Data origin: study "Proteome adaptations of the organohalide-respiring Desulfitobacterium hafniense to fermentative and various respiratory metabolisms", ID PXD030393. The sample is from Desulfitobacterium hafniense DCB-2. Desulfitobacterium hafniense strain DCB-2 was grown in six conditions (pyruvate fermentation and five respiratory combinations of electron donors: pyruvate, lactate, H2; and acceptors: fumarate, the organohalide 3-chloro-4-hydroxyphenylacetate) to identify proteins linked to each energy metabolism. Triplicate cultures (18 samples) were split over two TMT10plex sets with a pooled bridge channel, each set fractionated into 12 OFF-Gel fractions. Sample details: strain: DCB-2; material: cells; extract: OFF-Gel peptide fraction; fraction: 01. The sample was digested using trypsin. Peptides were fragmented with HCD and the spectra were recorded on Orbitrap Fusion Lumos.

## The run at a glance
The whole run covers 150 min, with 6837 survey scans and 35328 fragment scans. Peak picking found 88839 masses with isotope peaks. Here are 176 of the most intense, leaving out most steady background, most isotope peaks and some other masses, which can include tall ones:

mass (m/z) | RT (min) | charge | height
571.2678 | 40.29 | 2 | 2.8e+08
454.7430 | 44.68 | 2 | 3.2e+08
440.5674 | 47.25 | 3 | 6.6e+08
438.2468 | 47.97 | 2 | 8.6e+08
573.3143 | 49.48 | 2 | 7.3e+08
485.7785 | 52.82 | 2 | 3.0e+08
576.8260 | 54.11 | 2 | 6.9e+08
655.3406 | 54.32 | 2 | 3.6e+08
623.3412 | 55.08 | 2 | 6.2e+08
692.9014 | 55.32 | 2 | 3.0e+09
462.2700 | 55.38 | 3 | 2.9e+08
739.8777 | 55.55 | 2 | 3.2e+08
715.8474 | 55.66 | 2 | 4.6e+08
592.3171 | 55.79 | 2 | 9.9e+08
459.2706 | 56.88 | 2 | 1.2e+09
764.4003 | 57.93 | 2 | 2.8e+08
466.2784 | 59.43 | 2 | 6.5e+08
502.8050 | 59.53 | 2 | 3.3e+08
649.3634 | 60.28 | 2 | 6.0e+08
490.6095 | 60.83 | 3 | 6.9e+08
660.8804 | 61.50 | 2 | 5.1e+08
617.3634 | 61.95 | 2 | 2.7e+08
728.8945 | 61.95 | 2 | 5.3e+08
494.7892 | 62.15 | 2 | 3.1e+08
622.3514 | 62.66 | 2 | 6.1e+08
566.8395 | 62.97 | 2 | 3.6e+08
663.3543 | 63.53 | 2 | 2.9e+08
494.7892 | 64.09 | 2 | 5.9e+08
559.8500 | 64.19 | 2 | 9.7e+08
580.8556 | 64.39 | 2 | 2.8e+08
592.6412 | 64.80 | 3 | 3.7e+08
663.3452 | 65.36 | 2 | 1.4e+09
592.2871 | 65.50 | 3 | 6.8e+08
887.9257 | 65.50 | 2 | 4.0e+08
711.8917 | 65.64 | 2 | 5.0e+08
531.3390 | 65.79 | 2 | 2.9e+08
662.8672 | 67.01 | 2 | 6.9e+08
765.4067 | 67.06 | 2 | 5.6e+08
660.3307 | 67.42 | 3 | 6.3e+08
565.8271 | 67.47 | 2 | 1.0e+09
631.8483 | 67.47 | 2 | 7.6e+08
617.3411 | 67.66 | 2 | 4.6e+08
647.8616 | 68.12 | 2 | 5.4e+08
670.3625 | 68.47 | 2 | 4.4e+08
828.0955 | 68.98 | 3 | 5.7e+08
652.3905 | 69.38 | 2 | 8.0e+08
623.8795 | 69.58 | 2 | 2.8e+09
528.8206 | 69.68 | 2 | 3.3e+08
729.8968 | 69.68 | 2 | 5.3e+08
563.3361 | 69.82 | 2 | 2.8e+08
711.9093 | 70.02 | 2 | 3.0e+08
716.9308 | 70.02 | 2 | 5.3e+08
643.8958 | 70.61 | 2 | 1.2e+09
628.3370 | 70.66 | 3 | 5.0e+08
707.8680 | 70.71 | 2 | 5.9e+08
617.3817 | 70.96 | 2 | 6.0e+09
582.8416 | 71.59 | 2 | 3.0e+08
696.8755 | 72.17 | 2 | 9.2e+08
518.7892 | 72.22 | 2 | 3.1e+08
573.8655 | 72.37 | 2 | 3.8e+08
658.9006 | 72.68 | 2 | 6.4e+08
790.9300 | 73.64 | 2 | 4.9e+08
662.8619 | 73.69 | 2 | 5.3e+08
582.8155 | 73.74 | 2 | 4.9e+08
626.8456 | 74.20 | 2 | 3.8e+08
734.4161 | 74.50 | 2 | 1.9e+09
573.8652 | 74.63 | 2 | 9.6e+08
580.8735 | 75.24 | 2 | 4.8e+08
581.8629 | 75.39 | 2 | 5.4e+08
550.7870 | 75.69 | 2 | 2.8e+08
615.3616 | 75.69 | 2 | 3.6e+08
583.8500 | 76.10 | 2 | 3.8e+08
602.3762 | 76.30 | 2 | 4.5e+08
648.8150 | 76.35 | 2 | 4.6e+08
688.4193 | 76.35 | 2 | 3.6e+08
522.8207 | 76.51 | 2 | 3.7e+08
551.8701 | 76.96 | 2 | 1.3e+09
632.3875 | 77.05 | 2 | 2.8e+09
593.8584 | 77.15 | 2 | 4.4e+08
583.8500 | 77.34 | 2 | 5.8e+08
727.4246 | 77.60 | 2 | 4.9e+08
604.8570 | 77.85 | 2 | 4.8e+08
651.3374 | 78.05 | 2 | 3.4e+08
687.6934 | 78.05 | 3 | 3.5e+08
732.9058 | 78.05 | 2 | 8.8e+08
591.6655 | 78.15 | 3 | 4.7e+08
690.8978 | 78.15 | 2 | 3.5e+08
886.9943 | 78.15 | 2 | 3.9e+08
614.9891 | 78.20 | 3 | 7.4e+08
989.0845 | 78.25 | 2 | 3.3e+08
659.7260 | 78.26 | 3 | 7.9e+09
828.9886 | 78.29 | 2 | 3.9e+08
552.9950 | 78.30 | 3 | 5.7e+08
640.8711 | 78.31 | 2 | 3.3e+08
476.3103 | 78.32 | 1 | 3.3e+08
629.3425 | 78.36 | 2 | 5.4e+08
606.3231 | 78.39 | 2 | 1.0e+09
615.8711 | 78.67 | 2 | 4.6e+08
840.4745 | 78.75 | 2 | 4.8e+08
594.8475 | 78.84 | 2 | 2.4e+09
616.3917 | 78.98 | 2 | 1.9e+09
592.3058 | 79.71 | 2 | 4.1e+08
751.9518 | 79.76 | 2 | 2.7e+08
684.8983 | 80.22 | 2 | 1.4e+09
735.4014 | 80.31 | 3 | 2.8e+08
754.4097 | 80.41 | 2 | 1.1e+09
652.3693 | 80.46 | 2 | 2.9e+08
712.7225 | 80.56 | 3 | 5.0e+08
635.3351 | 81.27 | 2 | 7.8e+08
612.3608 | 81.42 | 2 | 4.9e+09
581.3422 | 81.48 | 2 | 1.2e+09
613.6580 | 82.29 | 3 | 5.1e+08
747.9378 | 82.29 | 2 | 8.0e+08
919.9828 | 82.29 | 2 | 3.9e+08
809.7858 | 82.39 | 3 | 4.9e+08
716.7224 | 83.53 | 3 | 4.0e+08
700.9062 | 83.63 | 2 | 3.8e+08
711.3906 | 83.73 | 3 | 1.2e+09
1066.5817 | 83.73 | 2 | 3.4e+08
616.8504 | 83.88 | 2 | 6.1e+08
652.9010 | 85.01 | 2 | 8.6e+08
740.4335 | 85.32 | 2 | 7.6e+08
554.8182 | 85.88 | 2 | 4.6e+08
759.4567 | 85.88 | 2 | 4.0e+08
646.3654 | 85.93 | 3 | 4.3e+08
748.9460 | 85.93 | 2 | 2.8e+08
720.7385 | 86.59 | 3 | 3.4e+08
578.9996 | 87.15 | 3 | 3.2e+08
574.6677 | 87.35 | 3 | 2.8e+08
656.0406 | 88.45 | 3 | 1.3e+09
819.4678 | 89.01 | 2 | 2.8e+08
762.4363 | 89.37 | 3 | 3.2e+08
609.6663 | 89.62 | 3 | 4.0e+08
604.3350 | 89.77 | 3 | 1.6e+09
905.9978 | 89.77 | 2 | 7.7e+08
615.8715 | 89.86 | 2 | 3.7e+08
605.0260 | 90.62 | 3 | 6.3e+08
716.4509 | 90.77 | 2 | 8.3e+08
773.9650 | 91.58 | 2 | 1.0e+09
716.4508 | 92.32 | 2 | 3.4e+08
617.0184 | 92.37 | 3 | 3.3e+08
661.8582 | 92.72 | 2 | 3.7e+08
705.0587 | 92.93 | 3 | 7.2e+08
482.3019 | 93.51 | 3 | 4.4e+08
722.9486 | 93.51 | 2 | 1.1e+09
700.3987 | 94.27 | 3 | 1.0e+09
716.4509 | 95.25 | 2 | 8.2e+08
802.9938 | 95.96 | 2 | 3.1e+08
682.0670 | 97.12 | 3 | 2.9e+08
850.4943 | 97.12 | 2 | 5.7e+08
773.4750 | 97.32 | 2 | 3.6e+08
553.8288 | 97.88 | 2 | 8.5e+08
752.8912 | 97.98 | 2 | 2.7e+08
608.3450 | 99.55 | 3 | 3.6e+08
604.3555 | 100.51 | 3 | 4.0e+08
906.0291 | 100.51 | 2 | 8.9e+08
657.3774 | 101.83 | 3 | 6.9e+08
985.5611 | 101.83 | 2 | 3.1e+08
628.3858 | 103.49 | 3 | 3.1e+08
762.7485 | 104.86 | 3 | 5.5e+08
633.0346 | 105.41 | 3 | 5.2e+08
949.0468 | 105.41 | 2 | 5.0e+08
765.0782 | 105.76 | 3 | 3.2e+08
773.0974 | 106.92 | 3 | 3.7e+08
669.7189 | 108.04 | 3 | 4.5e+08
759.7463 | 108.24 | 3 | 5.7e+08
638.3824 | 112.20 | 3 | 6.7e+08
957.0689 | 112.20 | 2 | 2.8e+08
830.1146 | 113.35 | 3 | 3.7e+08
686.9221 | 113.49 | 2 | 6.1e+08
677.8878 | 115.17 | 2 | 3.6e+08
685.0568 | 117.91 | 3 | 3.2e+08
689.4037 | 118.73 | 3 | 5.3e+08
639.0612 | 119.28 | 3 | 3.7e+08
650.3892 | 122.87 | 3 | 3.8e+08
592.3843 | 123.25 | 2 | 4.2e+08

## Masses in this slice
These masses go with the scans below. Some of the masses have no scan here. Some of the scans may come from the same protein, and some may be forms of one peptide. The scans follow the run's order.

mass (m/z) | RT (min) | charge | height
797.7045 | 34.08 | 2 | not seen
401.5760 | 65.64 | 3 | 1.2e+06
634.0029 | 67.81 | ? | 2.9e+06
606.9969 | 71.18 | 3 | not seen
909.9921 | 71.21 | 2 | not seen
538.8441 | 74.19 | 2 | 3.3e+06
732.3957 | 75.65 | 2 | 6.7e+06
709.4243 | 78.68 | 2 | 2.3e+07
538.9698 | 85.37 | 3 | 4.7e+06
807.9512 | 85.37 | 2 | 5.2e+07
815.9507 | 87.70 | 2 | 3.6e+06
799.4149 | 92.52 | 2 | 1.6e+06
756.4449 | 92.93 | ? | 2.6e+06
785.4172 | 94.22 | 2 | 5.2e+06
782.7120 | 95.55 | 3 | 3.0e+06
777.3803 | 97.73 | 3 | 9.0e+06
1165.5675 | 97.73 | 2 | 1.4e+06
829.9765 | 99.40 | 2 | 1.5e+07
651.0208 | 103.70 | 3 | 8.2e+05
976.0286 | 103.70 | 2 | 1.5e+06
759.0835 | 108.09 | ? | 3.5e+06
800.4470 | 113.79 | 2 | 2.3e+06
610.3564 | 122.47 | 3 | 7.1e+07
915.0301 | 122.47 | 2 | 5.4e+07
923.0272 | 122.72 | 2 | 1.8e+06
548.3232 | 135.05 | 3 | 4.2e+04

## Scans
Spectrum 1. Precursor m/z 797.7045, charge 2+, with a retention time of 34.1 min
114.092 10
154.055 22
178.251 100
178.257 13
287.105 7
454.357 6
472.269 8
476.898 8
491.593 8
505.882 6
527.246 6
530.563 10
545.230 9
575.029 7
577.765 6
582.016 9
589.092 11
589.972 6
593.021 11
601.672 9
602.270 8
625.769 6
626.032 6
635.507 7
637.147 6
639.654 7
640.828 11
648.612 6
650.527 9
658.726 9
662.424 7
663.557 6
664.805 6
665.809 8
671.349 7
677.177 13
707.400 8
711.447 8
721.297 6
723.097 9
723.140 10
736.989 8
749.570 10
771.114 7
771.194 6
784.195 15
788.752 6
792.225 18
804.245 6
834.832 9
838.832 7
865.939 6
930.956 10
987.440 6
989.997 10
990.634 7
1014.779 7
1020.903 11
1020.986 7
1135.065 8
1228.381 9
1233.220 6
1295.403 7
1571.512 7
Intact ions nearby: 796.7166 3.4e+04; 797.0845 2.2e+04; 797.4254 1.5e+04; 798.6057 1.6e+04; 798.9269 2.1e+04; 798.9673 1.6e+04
Peak annotations: nothing assigned
Peptide candidates: not identified

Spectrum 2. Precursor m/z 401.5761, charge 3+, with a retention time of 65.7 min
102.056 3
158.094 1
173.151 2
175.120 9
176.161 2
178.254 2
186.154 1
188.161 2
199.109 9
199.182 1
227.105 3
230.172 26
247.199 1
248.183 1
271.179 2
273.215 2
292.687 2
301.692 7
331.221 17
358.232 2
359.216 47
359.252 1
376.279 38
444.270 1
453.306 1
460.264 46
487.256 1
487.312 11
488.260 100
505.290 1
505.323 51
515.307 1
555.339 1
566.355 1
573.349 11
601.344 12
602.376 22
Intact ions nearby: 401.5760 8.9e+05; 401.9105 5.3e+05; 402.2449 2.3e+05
Peak annotations: 175.12 -> y1 +R; 331.22 -> y2 +R; 602.38 -> y5 +LTG; 301.69 -> y5^2; 358.23 -> y6^2 +I; 359.22 -> b1 +(+229.16)-E; 488.26 -> b2 +E; 601.34 -> b3 +I; 158.09 -> y1-NH3; 292.69 -> y5-H2O^2; 460.26 -> a2; 573.35 -> a3; 102.06 -> imm(E); 230.17 -> intact tag
Peptide candidates:
1. (+229.16)-EEILTGRR: 90%
Protein: Signal recognition particle receptor FtsY (ftsY, B8FRM3)

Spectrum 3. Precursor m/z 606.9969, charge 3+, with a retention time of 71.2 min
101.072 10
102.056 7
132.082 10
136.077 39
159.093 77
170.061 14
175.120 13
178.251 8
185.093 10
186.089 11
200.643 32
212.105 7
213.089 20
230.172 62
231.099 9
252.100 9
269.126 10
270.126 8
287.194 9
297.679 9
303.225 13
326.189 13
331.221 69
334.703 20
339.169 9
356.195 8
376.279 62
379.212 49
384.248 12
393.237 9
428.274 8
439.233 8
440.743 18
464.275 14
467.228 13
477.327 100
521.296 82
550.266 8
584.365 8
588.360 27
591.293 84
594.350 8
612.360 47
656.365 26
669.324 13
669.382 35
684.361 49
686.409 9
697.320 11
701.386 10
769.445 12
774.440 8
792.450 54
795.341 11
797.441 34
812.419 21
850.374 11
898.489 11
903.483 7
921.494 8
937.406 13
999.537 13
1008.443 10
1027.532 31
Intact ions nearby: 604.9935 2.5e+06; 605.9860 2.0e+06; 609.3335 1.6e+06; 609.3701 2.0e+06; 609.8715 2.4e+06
Peak annotations: 376.28 -> y1 +K(+229.16); 477.33 -> y2 +T; 792.45 -> y4 +WE; 921.49 -> y5 +E; 331.22 -> b1 +(+229.16)-T; 428.27 -> b2 +P; 612.36 -> b4 +PS; 669.38 -> b5 +G; 797.44 -> b6 +Q; 898.49 -> b7 +T; 1027.53 -> b8 +E; 588.36 -> y3-H2O; 774.44 -> y4-H2O; 903.48 -> y5-H2O; 594.35 -> b4-H2O; 303.23 -> a1; 584.37 -> a4; 769.45 -> a6; 999.54 -> a8; 185.09 -> internal-PS; 186.09 -> internal-GQ; 213.09 -> internal-TE-H2O; 231.10 -> internal-TE; 339.17 -> internal-PPSG; 467.23 -> internal-PPSGQ; 101.07 -> imm(Q); 102.06 -> imm(E); 159.09 -> imm(W); 230.17 -> intact tag
Peptide candidates:
1. (+229.16)-TPPSGQTEWETK(+229.16): 99%
Protein: Protein GrpE (grpE, B8FUN5)

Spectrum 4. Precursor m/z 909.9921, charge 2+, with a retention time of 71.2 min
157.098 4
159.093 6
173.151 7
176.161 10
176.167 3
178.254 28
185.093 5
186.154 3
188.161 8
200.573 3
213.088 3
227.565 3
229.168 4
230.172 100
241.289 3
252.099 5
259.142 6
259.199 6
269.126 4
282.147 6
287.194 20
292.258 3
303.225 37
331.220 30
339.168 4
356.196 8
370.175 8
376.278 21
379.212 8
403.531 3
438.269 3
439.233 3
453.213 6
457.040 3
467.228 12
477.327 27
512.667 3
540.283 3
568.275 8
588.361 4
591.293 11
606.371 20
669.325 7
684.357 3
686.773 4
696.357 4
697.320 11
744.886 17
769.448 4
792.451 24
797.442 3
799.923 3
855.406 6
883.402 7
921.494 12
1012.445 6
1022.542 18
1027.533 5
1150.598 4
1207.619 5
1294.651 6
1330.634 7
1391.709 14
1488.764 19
The same neutral mass as scan 3, in a different charge state and at about the same time. Shared peaks include scan 3's b1, b6, b8, y1, y2, y4 and y5.
Peak annotations: 376.28 -> y1 +K(+229.16); 477.33 -> y2 +T; 606.37 -> y3 +E; 792.45 -> y4 +W; 921.49 -> y5 +E; 1022.54 -> y6 +T; 1150.60 -> y7 +Q; 1207.62 -> y8 +G; 1294.65 -> y9 +S; 1391.71 -> y10 +P; 696.36 -> y10^2; 1488.76 -> y11 +P; 744.89 -> y11^2; 331.22 -> b1 +(+229.16)-T; 797.44 -> b6; 1027.53 -> b8 +TE; 588.36 -> y3-H2O; 303.23 -> a1; 769.45 -> a6; 157.10 -> internal-PS-CO; 185.09 -> internal-PS; 282.15 -> internal-PPS; 339.17 -> internal-PPSG; 370.18 -> internal-PSGQ; 467.23 -> internal-PPSGQ; 568.28 -> internal-PPSGQT; 159.09 -> imm(W); 230.17 -> intact tag
Peptide candidates:
1. (+229.16)-TPPSGQTEWETK(+229.16): 99%
Protein: Protein GrpE (grpE, B8FUN5)

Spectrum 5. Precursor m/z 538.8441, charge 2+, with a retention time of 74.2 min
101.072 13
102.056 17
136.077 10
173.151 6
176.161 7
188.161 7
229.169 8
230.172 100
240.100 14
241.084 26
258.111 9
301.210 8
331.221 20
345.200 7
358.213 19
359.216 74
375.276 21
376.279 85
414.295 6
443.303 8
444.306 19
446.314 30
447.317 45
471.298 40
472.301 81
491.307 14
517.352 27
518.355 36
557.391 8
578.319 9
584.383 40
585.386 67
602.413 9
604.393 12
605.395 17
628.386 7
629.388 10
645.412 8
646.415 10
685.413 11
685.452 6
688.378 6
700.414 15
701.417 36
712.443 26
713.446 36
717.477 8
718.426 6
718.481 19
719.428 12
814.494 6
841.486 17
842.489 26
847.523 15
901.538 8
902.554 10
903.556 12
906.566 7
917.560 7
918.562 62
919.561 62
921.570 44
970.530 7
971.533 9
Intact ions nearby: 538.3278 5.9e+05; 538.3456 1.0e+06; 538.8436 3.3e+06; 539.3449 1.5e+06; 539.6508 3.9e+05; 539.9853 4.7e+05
Peak annotations: nothing assigned
Peptide candidates: not identified

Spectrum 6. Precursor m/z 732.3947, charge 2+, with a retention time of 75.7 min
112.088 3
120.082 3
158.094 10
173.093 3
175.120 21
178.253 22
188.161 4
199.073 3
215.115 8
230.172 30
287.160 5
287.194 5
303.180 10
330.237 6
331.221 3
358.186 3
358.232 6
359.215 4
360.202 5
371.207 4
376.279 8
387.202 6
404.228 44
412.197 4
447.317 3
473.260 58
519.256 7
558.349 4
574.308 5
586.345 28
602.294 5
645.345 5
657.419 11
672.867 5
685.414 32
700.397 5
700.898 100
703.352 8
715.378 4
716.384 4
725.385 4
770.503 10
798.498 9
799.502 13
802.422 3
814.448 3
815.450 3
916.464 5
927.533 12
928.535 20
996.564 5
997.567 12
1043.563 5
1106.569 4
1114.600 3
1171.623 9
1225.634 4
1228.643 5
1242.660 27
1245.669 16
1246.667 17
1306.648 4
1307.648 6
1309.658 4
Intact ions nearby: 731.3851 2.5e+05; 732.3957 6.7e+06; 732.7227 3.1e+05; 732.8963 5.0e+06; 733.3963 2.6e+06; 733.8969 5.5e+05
Peak annotations: 175.12 -> y1 +R; 303.18 -> y3 +AG; 404.23 -> y4 +T; 519.26 -> y5 +D; 1106.57 -> y10; 287.19 -> b1 +(+229.16)-G; 358.23 -> b2 +A; 473.26 -> b3 +D; 586.35 -> b4 +L; 685.41 -> b5 +V; 798.50 -> b6 +I; 158.09 -> y1-NH3; 215.12 -> y2-NH3; 387.20 -> y4-NH3; 602.29 -> y6-CH4SO; 715.38 -> y7-CH4SO; 814.45 -> y8-CH4SO; 927.53 -> b7-H2O; 996.56 -> b8-CH4SO; 330.24 -> a2; 558.35 -> a4; 657.42 -> a5; 770.50 -> a6; 700.40 -> parent-CH4SO^2; 112.09 -> imm(R-NH3); 230.17 -> intact tag; 815.45 -> y8-CH4SO iso1
Peptide candidates:
1. (+229.16)-GADLVIM(+15.99)DTAGR: 99%
Protein: Signal recognition particle receptor FtsY (ftsY, B8FRM3)

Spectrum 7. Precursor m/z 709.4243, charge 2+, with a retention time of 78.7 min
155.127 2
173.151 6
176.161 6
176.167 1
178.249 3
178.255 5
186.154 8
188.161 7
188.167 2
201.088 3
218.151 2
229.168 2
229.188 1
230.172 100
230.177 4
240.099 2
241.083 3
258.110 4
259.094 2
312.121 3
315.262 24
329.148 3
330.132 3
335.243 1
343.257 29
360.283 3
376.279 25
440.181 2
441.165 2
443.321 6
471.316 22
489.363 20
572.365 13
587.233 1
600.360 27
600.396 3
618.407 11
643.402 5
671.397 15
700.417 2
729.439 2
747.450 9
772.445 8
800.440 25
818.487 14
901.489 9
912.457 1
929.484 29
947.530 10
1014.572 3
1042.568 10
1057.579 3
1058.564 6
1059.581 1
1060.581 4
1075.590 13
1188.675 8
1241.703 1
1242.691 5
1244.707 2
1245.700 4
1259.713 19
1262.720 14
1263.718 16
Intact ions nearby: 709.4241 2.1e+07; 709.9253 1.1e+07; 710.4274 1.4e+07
Peak annotations: 376.28 -> y1 +K(+229.16); 489.36 -> y2 +L; 618.41 -> y3 +E; 747.45 -> y4 +E; 818.49 -> y5 +A; 947.53 -> y6 +E; 1075.59 -> y7 +Q; 343.26 -> b1 +(+229.16)-L; 471.32 -> b2 +Q; 600.36 -> b3 +E; 671.40 -> b4 +A; 800.44 -> b5 +E; 929.48 -> b6 +E; 1042.57 -> b7 +L; 600.40 -> y3-H2O; 729.44 -> y4-H2O; 1057.58 -> y7-H2O; 1058.56 -> y7-NH3; 912.46 -> b6-NH3; 315.26 -> a1; 443.32 -> a2; 572.37 -> a3; 643.40 -> a4; 772.45 -> a5; 901.49 -> a6; 1014.57 -> a7; 700.42 -> parent-H2O^2; 201.09 -> internal-EA; 240.10 -> internal-QE-H2O; 241.08 -> internal-EE-H2O; 258.11 -> internal-QE; 259.09 -> internal-EE; 312.12 -> internal-EAE-H2O; 329.15 -> internal-QEA; 330.13 -> internal-EAE; 230.17 -> intact tag
Peptide candidates:
1. (+229.16)-LQEAEELK(+229.16): 99%
Protein: Signal recognition particle receptor FtsY (ftsY, B8FRM3)

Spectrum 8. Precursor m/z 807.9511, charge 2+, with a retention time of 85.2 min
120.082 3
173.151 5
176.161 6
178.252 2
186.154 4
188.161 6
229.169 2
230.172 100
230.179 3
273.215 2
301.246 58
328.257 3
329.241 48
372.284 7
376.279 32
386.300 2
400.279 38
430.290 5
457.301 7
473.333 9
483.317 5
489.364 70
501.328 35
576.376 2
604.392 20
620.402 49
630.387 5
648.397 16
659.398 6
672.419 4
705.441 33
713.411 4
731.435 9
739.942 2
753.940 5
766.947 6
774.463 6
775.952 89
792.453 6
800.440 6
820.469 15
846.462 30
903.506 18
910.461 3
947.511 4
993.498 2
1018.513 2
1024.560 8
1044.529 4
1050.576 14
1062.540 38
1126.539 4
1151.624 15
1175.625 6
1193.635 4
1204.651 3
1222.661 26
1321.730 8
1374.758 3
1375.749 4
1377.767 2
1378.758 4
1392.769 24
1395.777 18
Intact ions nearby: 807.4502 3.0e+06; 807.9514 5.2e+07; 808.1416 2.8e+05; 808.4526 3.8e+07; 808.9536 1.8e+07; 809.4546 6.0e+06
Peak annotations: 376.28 -> y1 +K(+229.16); 489.36 -> y2 +L; 604.39 -> y3 +D; 705.44 -> y4 +T; 820.47 -> y5 +D; 329.24 -> b1 +(+229.16)-V; 400.28 -> b2 +A; 501.33 -> b3 +T; 648.40 -> b4 +F; 910.46 -> b6 +M(+15.99)D; 1126.54 -> b8 +TD; 903.51 -> y6-CH4SO; 1050.58 -> y7-CH4SO; 1151.62 -> y8-CH4SO; 1222.66 -> y9-CH4SO; 483.32 -> b3-H2O; 630.39 -> b4-H2O; 731.44 -> b5-CH4SO; 846.46 -> b6-CH4SO; 947.51 -> b7-CH4SO; 993.50 -> b7-H2O; 1062.54 -> b8-CH4SO; 1175.63 -> b9-CH4SO; 301.25 -> a1; 372.28 -> a2; 473.33 -> a3; 620.40 -> a4; 775.95 -> parent-CH4SO^2; 120.08 -> imm(F); 230.17 -> intact tag
Peptide candidates:
1. (+229.16)-VATFM(+15.99)DTDLK(+229.16): 99%
Protein: 4Fe-4S ferredoxin, iron-sulphur binding, conserved site (Dhaf_3777, B8FRN3)

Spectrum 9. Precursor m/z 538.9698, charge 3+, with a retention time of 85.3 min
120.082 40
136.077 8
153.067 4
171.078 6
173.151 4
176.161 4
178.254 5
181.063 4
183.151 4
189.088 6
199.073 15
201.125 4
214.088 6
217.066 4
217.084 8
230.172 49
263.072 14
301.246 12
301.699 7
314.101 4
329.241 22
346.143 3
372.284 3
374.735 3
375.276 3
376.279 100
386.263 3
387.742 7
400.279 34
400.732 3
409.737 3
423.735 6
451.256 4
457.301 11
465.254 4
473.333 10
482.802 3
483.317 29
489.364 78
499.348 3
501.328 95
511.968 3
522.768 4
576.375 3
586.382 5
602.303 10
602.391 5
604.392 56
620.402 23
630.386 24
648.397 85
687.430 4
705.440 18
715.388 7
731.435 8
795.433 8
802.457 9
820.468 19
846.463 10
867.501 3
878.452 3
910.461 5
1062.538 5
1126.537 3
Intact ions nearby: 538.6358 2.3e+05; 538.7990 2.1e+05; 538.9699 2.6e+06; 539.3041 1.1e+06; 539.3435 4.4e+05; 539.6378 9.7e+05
The same neutral mass as scan 8, in a different charge state and at about the same time. Shared peaks include that scan's b4, b6, b8, y1, y2, y3, y4 and y5.
Peak annotations: 376.28 -> y1 +K(+229.16); 489.36 -> y2 +L; 604.39 -> y3 +D; 705.44 -> y4 +T; 820.47 -> y5 +D; 329.24 -> b1 +(+229.16)-V; 400.28 -> b2 +A; 501.33 -> b3 +T; 648.40 -> b4 +F; 795.43 -> b5 +M(+15.99); 910.46 -> b6 +D; 1126.54 -> b8 +TD; 586.38 -> y3-H2O; 687.43 -> y4-H2O; 802.46 -> y5-H2O; 483.32 -> b3-H2O; 630.39 -> b4-H2O; 731.44 -> b5-CH4SO; 846.46 -> b6-CH4SO; 1062.54 -> b8-CH4SO; 301.25 -> a1; 372.28 -> a2; 473.33 -> a3; 620.40 -> a4; 189.09 -> internal-DT-CO; 199.07 -> internal-DT-H2O; 217.08 -> internal-DT; 263.07 -> internal-M(+15.99)D; 120.08 -> imm(F); 230.17 -> intact tag
Peptide candidates:
1. (+229.16)-VATFM(+15.99)DTDLK(+229.16): 99%
Protein: 4Fe-4S ferredoxin, iron-sulphur binding, conserved site (Dhaf_3777, B8FRN3)

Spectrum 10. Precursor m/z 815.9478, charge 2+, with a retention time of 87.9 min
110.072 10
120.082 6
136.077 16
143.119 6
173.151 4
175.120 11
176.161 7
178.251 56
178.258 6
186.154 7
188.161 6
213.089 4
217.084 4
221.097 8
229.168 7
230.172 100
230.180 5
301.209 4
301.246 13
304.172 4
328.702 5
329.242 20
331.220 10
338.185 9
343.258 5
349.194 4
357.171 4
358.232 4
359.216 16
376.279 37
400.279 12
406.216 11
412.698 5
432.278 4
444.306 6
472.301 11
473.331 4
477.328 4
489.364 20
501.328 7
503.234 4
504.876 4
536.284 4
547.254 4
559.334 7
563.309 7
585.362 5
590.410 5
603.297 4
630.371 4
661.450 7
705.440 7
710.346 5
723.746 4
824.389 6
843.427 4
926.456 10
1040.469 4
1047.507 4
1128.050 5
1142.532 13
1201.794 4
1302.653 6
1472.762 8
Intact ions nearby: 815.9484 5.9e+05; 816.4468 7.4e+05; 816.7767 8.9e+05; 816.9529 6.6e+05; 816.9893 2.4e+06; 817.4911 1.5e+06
Against scan 8, this peptide measures about 15.99 Da heavier. The peaks in common include scan 8's b1, b2, b3, y1, y2 and y4. Moved by the same mass: that scan's b6 to 926.46, b8 to 1142.53.
Peak annotations: 376.28 -> y1 +K(+229.16); 489.36 -> y2 +L; 705.44 -> y4 +TD; 1302.65 -> y9; 329.24 -> b1 +(+229.16)-V; 400.28 -> b2 +A; 501.33 -> b3 +T; 926.46 -> b6 +FM(+31.99)D; 1142.53 -> b8 +TD; 301.25 -> a1; 473.33 -> a3; 120.08 -> imm(F); 230.17 -> intact tag
Peptide candidates:
1. (+229.16)-VATFM(+31.99)DTDLK(+229.16): 90%
Protein: 4Fe-4S ferredoxin, iron-sulphur binding, conserved site (Dhaf_3777, B8FRN3)

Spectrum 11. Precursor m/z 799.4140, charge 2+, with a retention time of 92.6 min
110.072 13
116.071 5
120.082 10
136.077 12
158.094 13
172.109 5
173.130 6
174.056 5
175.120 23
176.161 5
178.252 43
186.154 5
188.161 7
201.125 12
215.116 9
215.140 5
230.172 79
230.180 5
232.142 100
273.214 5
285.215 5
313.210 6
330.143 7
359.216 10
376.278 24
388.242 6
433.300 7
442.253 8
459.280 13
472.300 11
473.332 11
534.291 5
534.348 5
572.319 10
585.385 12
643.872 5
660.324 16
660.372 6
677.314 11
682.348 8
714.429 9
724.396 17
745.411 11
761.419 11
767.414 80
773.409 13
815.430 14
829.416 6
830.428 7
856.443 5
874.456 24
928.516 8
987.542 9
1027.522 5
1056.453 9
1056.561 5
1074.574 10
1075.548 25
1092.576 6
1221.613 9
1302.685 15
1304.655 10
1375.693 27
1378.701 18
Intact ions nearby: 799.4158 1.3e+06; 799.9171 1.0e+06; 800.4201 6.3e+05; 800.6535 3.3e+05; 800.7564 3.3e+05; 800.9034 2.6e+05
Peak annotations: 175.12 -> y1 +R; 232.14 -> y2 +G; 660.37 -> y6; 761.42 -> y7 +T; 1092.58 -> y9 +W(+31.99)L; 1221.61 -> y10 +E; 158.09 -> y1-NH3; 215.12 -> y2-NH3; 330.14 -> y3-NH3; 1074.57 -> y9-H2O; 1075.55 -> y9-NH3; 442.25 -> b2-CH4SO; 660.32 -> b3-CH4SO; 773.41 -> b4-CH4SO; 874.46 -> b5-CH4SO; 987.54 -> b6-CH4SO; 1302.69 -> b9-CH4SO; 767.41 -> parent-CH4SO^2; 230.17 -> intact tag
Peptide candidates:
1. (+229.16)-M(+15.99)EW(+31.99)LTLSIDGR: 90%
Protein: 4Fe-4S ferredoxin, iron-sulphur binding, conserved site (Dhaf_3777, B8FRN3)

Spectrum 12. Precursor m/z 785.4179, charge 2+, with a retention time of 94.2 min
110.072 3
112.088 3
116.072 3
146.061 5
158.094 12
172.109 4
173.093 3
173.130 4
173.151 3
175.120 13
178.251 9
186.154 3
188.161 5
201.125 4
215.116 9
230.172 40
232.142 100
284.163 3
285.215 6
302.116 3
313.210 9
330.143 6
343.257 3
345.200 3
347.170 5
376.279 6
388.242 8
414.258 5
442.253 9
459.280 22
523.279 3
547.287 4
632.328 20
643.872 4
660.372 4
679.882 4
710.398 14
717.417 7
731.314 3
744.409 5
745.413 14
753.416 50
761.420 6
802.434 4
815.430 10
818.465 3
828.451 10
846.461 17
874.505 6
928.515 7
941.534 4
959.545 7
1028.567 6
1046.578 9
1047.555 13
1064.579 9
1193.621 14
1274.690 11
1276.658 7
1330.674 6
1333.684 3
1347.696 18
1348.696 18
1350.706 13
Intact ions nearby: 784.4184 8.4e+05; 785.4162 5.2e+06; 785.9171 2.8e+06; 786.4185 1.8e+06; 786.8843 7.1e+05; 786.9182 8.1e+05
Compared with scan 11, this peptide measures about 27.99 Da lighter. Recurring here: scan 11's y1, y2, y6 and y7. Moved by the same mass: scan 11's y9 to 1064.58, y10 to 1193.62.
Peak annotations: 175.12 -> y1 +R; 232.14 -> y2 +G; 347.17 -> y3 +D; 547.29 -> y5 +SI; 660.37 -> y6 +L; 761.42 -> y7 +T; 874.51 -> y8 +L; 1064.58 -> y9 +W(+3.99); 1193.62 -> y10 +E; 158.09 -> y1-NH3; 215.12 -> y2-NH3; 330.14 -> y3-NH3; 1046.58 -> y9-H2O; 1047.56 -> y9-NH3; 442.25 -> b2-CH4SO; 632.33 -> b3-CH4SO; 745.41 -> b4-CH4SO; 846.46 -> b5-CH4SO; 959.55 -> b6-CH4SO; 1274.69 -> b9-CH4SO; 753.42 -> parent-CH4SO^2; 112.09 -> imm(R-NH3); 230.17 -> intact tag
Peptide candidates:
1. (+229.16)-M(+15.99)EW(+3.99)LTLSIDGR: 90%
Protein: 4Fe-4S ferredoxin, iron-sulphur binding, conserved site (Dhaf_3777, B8FRN3)

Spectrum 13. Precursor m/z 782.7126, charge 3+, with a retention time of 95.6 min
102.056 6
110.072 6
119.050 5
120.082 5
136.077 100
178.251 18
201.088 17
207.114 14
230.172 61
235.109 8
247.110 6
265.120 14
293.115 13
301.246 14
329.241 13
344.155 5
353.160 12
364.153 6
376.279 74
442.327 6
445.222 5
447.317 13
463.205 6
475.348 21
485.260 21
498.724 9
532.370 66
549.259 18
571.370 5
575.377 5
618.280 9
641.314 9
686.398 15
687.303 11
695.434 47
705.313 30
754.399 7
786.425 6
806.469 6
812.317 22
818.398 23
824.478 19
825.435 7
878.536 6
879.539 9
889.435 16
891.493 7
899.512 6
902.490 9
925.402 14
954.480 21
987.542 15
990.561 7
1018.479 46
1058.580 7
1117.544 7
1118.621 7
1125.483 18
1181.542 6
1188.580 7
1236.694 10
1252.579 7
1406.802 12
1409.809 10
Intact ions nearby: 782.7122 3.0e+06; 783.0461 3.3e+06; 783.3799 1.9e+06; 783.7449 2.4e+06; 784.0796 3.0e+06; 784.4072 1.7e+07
Peak annotations: 376.28 -> y1 +K(+229.16); 475.35 -> y2 +V; 532.37 -> y3 +G; 695.43 -> y4 +Y; 824.48 -> y5 +E; 987.54 -> y6 +Y; 1058.58 -> y7 +A; 812.32 -> b5; 925.40 -> b6 +L; 1125.48 -> b8 +AE; 806.47 -> y5-H2O; 201.09 -> internal-AE; 207.11 -> internal-YA-CO; 235.11 -> internal-YA; 265.12 -> internal-EY-CO; 293.12 -> internal-EY; 364.15 -> internal-AEY; 102.06 -> imm(E); 136.08 -> imm(Y); 230.17 -> intact tag
Peptide candidates:
1. (+229.16)-M(+31.99)GDC(+57.02)SLAEYAYEYGVK(+229.16): 90%
Protein: 4Fe-4S ferredoxin, iron-sulphur binding, conserved site (Dhaf_3777, B8FRN3)

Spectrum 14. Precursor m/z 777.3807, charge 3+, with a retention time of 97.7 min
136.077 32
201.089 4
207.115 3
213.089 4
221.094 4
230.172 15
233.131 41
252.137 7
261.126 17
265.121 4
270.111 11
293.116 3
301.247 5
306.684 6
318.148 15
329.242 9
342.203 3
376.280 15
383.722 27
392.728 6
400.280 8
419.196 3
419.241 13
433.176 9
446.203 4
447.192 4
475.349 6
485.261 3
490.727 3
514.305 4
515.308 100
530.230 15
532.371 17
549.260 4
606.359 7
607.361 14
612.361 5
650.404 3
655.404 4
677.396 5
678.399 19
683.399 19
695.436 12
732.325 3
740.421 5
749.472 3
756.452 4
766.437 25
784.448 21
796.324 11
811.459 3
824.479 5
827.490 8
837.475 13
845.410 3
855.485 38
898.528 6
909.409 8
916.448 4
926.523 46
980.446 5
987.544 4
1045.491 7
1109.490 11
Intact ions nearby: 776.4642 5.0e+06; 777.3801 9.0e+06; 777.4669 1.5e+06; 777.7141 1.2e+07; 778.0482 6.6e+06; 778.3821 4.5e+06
Relative to scan 13, the neutral mass is about 16.00 Da lighter. Shared peaks include scan 13's y1, y2, y3, y4, y5 and y6. Shifted by that mass: that scan's b5 to 796.32, b6 to 909.41, b8 to 1109.49.
Peak annotations: 376.28 -> y1 +K(+229.16); 475.35 -> y2 +V; 532.37 -> y3 +G; 695.44 -> y4 +Y; 824.48 -> y5 +E; 987.54 -> y6 +Y; 549.26 -> b3 +(+229.16)-M(+15.99)GD; 796.32 -> b5 +C(+57.02)S; 909.41 -> b6 +L; 980.45 -> b7 +A; 1109.49 -> b8 +E; 485.26 -> b3-CH4SO; 732.33 -> b5-CH4SO; 845.41 -> b6-CH4SO; 916.45 -> b7-CH4SO; 1045.49 -> b8-CH4SO; 136.08 -> imm(Y); 230.17 -> intact tag
Peptide candidates:
1. (+229.16)-M(+15.99)GDC(+57.02)SLAEYAYEYGVK(+229.16): 99%
Protein: 4Fe-4S ferredoxin, iron-sulphur binding, conserved site (Dhaf_3777, B8FRN3)

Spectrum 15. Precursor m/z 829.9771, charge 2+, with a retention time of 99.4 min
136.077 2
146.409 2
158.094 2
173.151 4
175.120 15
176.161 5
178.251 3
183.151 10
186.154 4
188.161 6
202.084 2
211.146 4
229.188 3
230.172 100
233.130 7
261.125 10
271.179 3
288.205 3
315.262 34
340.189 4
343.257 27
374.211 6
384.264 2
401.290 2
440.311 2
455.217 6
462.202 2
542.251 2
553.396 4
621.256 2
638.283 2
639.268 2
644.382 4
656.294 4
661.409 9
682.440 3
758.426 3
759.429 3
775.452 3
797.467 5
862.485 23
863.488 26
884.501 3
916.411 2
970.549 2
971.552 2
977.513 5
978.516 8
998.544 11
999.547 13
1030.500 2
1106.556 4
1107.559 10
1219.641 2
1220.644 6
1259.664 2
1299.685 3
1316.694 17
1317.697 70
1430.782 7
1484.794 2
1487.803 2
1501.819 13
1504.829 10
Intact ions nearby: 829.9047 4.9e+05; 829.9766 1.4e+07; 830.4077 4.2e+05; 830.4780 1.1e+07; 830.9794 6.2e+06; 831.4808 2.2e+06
Peak annotations: 175.12 -> y1 +R; 288.21 -> y2 +L; 401.29 -> y3 +I; 661.41 -> y5 +PY; 775.45 -> y6 +N; 862.49 -> y7 +S; 977.51 -> y8 +D; 1106.56 -> y9 +E; 1219.64 -> y10 +I; 1316.69 -> y11 +P; 343.26 -> b1 +(+229.16)-L; 440.31 -> b2 +P; 553.40 -> b3 +I; 682.44 -> b4 +E; 797.47 -> b5 +D; 884.50 -> b6 +S; 998.54 -> b7 +N; 158.09 -> y1-NH3; 271.18 -> y2-NH3; 384.26 -> y3-NH3; 644.38 -> y5-NH3; 758.43 -> y6-NH3; 315.26 -> a1; 970.55 -> a7; 340.19 -> internal-PIE; 374.21 -> internal-PYI; 455.22 -> internal-PIED; 462.20 -> internal-SNPY; 542.25 -> internal-PIEDS; 656.29 -> internal-PIEDSN; 136.08 -> imm(Y); 230.17 -> intact tag; 999.55 -> b7 iso1
Peptide candidates:
1. (+229.16)-LPIEDSNPYILR: 99%
Protein: 4Fe-4S ferredoxin, iron-sulphur binding, conserved site (Dhaf_3777, B8FRN3)

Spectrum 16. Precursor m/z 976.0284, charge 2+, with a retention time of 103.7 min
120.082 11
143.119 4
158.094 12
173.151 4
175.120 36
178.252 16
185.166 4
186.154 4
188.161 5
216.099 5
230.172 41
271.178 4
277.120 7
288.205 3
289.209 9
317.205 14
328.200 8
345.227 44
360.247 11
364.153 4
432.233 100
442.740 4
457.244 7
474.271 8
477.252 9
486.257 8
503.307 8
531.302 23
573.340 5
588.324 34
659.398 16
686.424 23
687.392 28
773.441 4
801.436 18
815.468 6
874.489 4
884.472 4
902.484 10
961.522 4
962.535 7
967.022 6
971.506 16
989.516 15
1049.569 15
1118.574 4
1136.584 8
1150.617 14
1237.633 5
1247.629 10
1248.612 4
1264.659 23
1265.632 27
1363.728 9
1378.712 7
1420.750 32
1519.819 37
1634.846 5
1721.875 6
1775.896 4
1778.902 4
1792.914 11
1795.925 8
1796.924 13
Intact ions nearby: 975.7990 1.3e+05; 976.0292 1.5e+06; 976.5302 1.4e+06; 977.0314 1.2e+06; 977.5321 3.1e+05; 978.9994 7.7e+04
Peak annotations: 175.12 -> y1 +R; 288.21 -> y2 +L; 345.23 -> y3 +G; 474.27 -> y4 +E; 573.34 -> y5 +V; 686.42 -> y6 +L; 815.47 -> y7 +E; 962.54 -> y8 +F; 1049.57 -> y9 +S; 1150.62 -> y10 +T; 1264.66 -> y11 +N; 1363.73 -> y12 +V; 1420.75 -> y13 +G; 1519.82 -> y14 +V; 1634.85 -> y15 +D; 317.21 -> b1 +(+229.16)-S; 432.23 -> b2 +D; 531.30 -> b3 +V; 588.32 -> b4 +G; 687.39 -> b5 +V; 801.44 -> b6 +N; 902.48 -> b7 +T; 989.52 -> b8 +S; 1136.58 -> b9 +F; 1265.63 -> b10 +E; 1378.71 -> b11 +L; 158.09 -> y1-NH3; 271.18 -> y2-NH3; 328.20 -> y3-NH3; 457.24 -> y4-NH3; 884.47 -> b7-H2O; 971.51 -> b8-H2O; 1118.57 -> b9-H2O; 1247.63 -> b10-H2O; 1248.61 -> b10-NH3; 289.21 -> a1; 503.31 -> a3; 659.40 -> a5; 773.44 -> a6; 874.49 -> a7; 961.52 -> a8; 1237.63 -> a10; 967.02 -> parent-H2O^2; 216.10 -> internal-NT; 277.12 -> internal-FE; 364.15 -> internal-SFE; 120.08 -> imm(F); 230.17 -> intact tag
Peptide candidates:
1. (+229.16)-SDVGVNTSFELVEGLR: 99%
Protein: Signal recognition particle receptor FtsY (ftsY, B8FRM3)

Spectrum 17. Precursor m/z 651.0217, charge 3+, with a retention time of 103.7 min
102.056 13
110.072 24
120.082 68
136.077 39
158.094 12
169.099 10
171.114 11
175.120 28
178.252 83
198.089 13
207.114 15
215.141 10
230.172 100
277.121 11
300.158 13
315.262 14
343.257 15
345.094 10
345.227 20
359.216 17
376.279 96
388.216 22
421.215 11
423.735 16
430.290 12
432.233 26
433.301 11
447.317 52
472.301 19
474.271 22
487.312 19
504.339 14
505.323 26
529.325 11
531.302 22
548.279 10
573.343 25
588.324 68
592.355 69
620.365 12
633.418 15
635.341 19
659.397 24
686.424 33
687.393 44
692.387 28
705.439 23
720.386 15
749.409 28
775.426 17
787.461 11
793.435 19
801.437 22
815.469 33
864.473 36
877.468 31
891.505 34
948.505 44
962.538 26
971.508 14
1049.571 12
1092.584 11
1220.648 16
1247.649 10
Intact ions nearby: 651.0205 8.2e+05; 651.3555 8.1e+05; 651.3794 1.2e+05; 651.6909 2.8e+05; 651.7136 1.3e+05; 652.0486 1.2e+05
The same neutral mass as scan 16, at another charge and at about the same time. Recurring here: scan 16's y1, y3, y4, y5, y6, y7, y8 and y9.
Peak annotations: 175.12 -> y1 +R; 345.23 -> y3 +GL; 474.27 -> y4 +E; 573.34 -> y5 +V; 686.42 -> y6 +L; 815.47 -> y7 +E; 962.54 -> y8 +F; 1049.57 -> y9 +S; 432.23 -> b2 +(+229.16)-SD; 531.30 -> b3 +V; 588.32 -> b4 +G; 687.39 -> b5 +V; 801.44 -> b6 +N; 158.09 -> y1-NH3; 971.51 -> b8-H2O; 659.40 -> a5; 300.16 -> internal-EGL; 102.06 -> imm(E); 120.08 -> imm(F); 230.17 -> intact tag
Peptide candidates:
1. (+229.16)-SDVGVNTSFELVEGLR: 99%
Protein: Signal recognition particle receptor FtsY (ftsY, B8FRM3)

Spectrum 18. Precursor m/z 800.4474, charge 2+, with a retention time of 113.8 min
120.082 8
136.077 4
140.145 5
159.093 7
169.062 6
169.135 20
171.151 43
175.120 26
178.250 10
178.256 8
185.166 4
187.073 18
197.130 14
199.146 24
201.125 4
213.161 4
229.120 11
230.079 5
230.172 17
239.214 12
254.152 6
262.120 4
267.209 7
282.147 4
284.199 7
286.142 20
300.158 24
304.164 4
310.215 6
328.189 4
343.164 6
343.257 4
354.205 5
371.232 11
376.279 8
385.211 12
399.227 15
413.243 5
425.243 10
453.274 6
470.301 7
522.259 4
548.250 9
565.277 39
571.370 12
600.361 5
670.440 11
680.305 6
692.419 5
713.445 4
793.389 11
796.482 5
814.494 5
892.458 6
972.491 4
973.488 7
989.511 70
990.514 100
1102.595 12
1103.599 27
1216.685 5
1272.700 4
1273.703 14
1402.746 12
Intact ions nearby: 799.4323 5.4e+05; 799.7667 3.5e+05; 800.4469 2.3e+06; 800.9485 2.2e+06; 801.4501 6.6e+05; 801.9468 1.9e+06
Peak annotations: 175.12 -> y1 +R; 304.16 -> y2 +E; 565.28 -> y4 +NF; 680.31 -> y5 +D; 793.39 -> y6 +L; 892.46 -> y7 +V; 989.51 -> y8 +P; 1102.60 -> y9 +L; 1272.70 -> y11 +GL; 199.15 -> b2 +VV; 328.19 -> b3 +E; 385.21 -> b4 +G; 548.25 -> y4-NH3; 972.49 -> y8-NH3; 171.15 -> a2; 282.15 -> internal-EGL-H2O; 284.20 -> internal-GLL; 286.14 -> internal-VEG; 300.16 -> internal-EGL; 310.22 -> internal-LPV; 343.16 -> internal-LDN; 399.23 -> internal-VEGL; 413.24 -> internal-EGLL; 425.24 -> internal-PVLD; 120.08 -> imm(F)
Peptide candidates:
1. VVEGLLPVLDNFER: 99%
Protein: Protein GrpE (grpE, B8FUN5)

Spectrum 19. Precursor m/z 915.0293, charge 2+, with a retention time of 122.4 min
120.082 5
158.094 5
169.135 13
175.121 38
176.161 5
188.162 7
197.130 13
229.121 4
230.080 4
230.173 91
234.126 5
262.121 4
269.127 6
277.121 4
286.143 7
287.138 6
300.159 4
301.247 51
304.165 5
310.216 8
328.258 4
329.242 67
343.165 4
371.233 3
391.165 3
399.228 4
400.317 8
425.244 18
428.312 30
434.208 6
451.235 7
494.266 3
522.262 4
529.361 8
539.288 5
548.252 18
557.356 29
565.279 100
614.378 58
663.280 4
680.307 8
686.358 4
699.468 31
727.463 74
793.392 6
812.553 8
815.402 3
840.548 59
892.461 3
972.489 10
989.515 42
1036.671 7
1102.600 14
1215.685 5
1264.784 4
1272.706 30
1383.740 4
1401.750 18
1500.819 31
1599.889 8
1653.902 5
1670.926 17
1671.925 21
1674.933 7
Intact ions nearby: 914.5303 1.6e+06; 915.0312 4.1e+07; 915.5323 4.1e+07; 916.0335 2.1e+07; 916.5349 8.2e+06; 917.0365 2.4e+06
Relative to scan 18, the neutral mass is about 229.16 Da heavier. Shared peaks include scan 18's y2, y4, y5, y6, y7, y8, y9 and y11. Shifted by that mass: scan 18's b2 to 428.31, b3 to 557.36, b4 to 614.38.
Peak annotations: 175.12 -> y1 +R; 304.17 -> y2 +E; 451.24 -> y3 +F; 565.28 -> y4 +N; 680.31 -> y5 +D; 793.39 -> y6 +L; 892.46 -> y7 +V; 989.52 -> y8 +P; 1102.60 -> y9 +L; 1215.69 -> y10 +L; 1272.71 -> y11 +G; 1401.75 -> y12 +E; 1500.82 -> y13 +V; 329.24 -> b1 +(+229.16)-V; 428.31 -> b2 +V; 557.36 -> b3 +E; 614.38 -> b4 +G; 727.46 -> b5 +L; 840.55 -> b6 +L; 1036.67 -> b8 +PV; 1264.78 -> b10 +LD; 158.09 -> y1-NH3; 287.14 -> y2-NH3; 434.21 -> y3-NH3; 548.25 -> y4-NH3; 663.28 -> y5-NH3; 972.49 -> y8-NH3; 1383.74 -> y12-H2O; 301.25 -> a1; 400.32 -> a2; 529.36 -> a3; 699.47 -> a5; 812.55 -> a6; 169.14 -> internal-PV-CO; 197.13 -> internal-PV; 229.12 -> internal-VE; 230.08 -> internal-DN; 234.13 -> internal-NF-CO; 262.12 -> internal-NF; 277.12 -> internal-FE; 286.14 -> internal-VEG; 300.16 -> internal-EGL; 310.22 -> internal-LPV; 343.17 -> internal-LDN; 391.17 -> internal-NFE; 399.23 -> internal-VEGL; 425.24 -> internal-PVLD; 539.29 -> internal-PVLDN; 686.36 -> internal-PVLDNF; 120.08 -> imm(F); 230.17 -> intact tag
Peptide candidates:
1. (+229.16)-VVEGLLPVLDNFER: 99%
Protein: Protein GrpE (grpE, B8FUN5)

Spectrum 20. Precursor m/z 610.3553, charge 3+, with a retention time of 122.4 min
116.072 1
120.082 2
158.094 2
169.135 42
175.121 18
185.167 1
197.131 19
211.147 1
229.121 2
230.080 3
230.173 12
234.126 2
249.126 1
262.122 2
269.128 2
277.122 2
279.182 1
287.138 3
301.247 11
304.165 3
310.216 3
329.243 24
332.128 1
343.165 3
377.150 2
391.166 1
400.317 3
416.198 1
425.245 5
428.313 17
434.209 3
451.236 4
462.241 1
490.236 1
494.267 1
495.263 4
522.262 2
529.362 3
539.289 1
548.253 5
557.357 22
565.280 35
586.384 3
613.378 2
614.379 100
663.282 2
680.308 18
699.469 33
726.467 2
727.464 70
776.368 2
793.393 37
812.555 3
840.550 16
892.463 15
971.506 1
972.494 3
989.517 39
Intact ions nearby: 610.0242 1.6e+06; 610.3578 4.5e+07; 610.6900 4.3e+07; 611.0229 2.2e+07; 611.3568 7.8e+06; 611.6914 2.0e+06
Same neutral mass as scan 19, at another charge and at about the same time. Recurring here: that scan's y1, y2, y3, y4, y5, y6, y7 and y8.
Peak annotations: 175.12 -> y1 +R; 304.17 -> y2 +E; 451.24 -> y3 +F; 565.28 -> y4 +N; 680.31 -> y5 +D; 793.39 -> y6 +L; 892.46 -> y7 +V; 989.52 -> y8 +P; 495.26 -> y8^2; 329.24 -> b1 +(+229.16)-V; 428.31 -> b2 +V; 557.36 -> b3 +E; 614.38 -> b4 +G; 727.46 -> b5 +L; 840.55 -> b6 +L; 158.09 -> y1-NH3; 287.14 -> y2-NH3; 434.21 -> y3-NH3; 548.25 -> y4-NH3; 663.28 -> y5-NH3; 776.37 -> y6-NH3; 971.51 -> y8-H2O; 972.49 -> y8-NH3; 301.25 -> a1; 400.32 -> a2; 529.36 -> a3; 586.38 -> a4; 699.47 -> a5; 812.56 -> a6; 169.14 -> internal-PV-CO; 197.13 -> internal-PV; 211.15 -> internal-LP; 229.12 -> internal-VE; 230.08 -> internal-DN; 234.13 -> internal-NF-CO; 249.13 -> internal-FE-CO; 262.12 -> internal-NF; 277.12 -> internal-FE; 310.22 -> internal-LPV; 343.17 -> internal-LDN; 377.15 -> internal-DNF; 391.17 -> internal-NFE; 425.25 -> internal-PVLD; 490.24 -> internal-LDNF; 539.29 -> internal-PVLDN; 120.08 -> imm(F); 230.17 -> intact tag
Peptide candidates:
1. (+229.16)-VVEGLLPVLDNFER: 99%
Protein: Protein GrpE (grpE, B8FUN5)

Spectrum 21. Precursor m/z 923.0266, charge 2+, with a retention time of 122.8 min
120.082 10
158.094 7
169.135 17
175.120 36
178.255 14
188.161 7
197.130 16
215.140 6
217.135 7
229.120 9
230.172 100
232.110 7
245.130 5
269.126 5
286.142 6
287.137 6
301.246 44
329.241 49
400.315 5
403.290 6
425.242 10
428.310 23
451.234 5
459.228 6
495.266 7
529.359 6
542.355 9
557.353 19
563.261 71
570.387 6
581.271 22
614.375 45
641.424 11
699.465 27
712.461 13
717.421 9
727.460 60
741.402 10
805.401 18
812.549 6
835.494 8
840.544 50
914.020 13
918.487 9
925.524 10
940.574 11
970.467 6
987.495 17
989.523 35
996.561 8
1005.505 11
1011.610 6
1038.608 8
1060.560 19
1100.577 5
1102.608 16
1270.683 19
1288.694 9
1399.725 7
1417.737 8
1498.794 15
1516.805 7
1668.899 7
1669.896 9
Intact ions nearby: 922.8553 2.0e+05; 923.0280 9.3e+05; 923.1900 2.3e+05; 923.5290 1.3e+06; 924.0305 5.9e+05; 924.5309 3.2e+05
Peak annotations: nothing assigned
Peptide candidates: unassigned

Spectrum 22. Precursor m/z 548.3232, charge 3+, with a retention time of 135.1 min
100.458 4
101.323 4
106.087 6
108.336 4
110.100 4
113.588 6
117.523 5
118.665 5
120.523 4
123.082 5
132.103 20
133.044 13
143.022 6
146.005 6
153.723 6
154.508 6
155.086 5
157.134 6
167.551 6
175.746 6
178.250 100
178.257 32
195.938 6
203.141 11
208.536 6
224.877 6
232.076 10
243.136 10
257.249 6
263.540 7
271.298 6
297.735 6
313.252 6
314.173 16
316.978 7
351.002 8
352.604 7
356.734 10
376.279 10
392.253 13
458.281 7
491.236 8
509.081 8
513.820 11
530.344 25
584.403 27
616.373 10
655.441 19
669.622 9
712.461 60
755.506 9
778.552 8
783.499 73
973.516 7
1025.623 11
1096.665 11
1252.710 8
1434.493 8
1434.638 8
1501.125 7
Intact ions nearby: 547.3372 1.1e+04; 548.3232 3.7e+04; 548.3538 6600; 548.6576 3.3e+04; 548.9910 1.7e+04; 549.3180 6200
Peak annotations: nothing assigned
Peptide candidates: unidentified

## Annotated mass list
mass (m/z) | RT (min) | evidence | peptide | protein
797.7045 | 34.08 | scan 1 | unknown | -
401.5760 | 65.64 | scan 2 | (+229.16)-EEILTGRR | ftsY
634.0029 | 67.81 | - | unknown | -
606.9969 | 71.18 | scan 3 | (+229.16)-TPPSGQTEWETK(+229.16) | grpE
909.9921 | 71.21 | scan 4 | (+229.16)-TPPSGQTEWETK(+229.16) | grpE
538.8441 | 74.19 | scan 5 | unknown | -
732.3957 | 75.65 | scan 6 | (+229.16)-GADLVIM(+15.99)DTAGR | ftsY
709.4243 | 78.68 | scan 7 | (+229.16)-LQEAEELK(+229.16) | ftsY
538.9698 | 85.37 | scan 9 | (+229.16)-VATFM(+15.99)DTDLK(+229.16) | 4Fe-4S ferredoxin, iron-sulphur binding, conserved site (B8FRN3)
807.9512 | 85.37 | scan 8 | (+229.16)-VATFM(+15.99)DTDLK(+229.16) | 4Fe-4S ferredoxin, iron-sulphur binding, conserved site (B8FRN3)
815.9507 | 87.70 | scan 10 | (+229.16)-VATFM(+31.99)DTDLK(+229.16) | 4Fe-4S ferredoxin, iron-sulphur binding, conserved site (B8FRN3)
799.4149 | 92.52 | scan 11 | (+229.16)-M(+15.99)EW(+31.99)LTLSIDGR | 4Fe-4S ferredoxin, iron-sulphur binding, conserved site (B8FRN3)
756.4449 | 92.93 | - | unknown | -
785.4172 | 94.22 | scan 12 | (+229.16)-M(+15.99)EW(+3.99)LTLSIDGR | 4Fe-4S ferredoxin, iron-sulphur binding, conserved site (B8FRN3)
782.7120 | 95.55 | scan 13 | (+229.16)-M(+31.99)GDC(+57.02)SLAEYAYEYGVK(+229.16) | 4Fe-4S ferredoxin, iron-sulphur binding, conserved site (B8FRN3)
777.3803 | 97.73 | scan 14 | (+229.16)-M(+15.99)GDC(+57.02)SLAEYAYEYGVK(+229.16) | 4Fe-4S ferredoxin, iron-sulphur binding, conserved site (B8FRN3)
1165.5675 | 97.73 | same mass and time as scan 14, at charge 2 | (+229.16)-M(+15.99)GDC(+57.02)SLAEYAYEYGVK(+229.16) | 4Fe-4S ferredoxin, iron-sulphur binding, conserved site (B8FRN3)
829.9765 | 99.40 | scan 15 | (+229.16)-LPIEDSNPYILR | 4Fe-4S ferredoxin, iron-sulphur binding, conserved site (B8FRN3)
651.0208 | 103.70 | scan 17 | (+229.16)-SDVGVNTSFELVEGLR | ftsY
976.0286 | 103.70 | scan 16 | (+229.16)-SDVGVNTSFELVEGLR | ftsY
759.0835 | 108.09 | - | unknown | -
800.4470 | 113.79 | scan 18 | VVEGLLPVLDNFER | grpE
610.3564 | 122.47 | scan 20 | (+229.16)-VVEGLLPVLDNFER | grpE
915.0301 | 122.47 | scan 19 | (+229.16)-VVEGLLPVLDNFER | grpE
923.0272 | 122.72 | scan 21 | unknown | -
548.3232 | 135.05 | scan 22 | unknown | -

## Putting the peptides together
- Scans 2, 6, 7, 16 and 17: 4 peptides of Signal recognition particle receptor FtsY (ftsY, B8FRM3). These scans cover residues 31-38, 55-70, 78-85 and 191-202 of its 320 residues.
- Scans 3, 4, 18, 19 and 20: 2 peptides of Protein GrpE (grpE, B8FUN5). These scans cover residues 8-19 and 111-124 of its 213 residues.
- Scans 8, 9, 10, 11, 12, 13, 14 and 15: 4 peptides of 4Fe-4S ferredoxin, iron-sulphur binding, conserved site (Dhaf_3777, B8FRN3). These scans cover residues 1-11, 106-121, 132-143 and 178-187 of its 310 residues.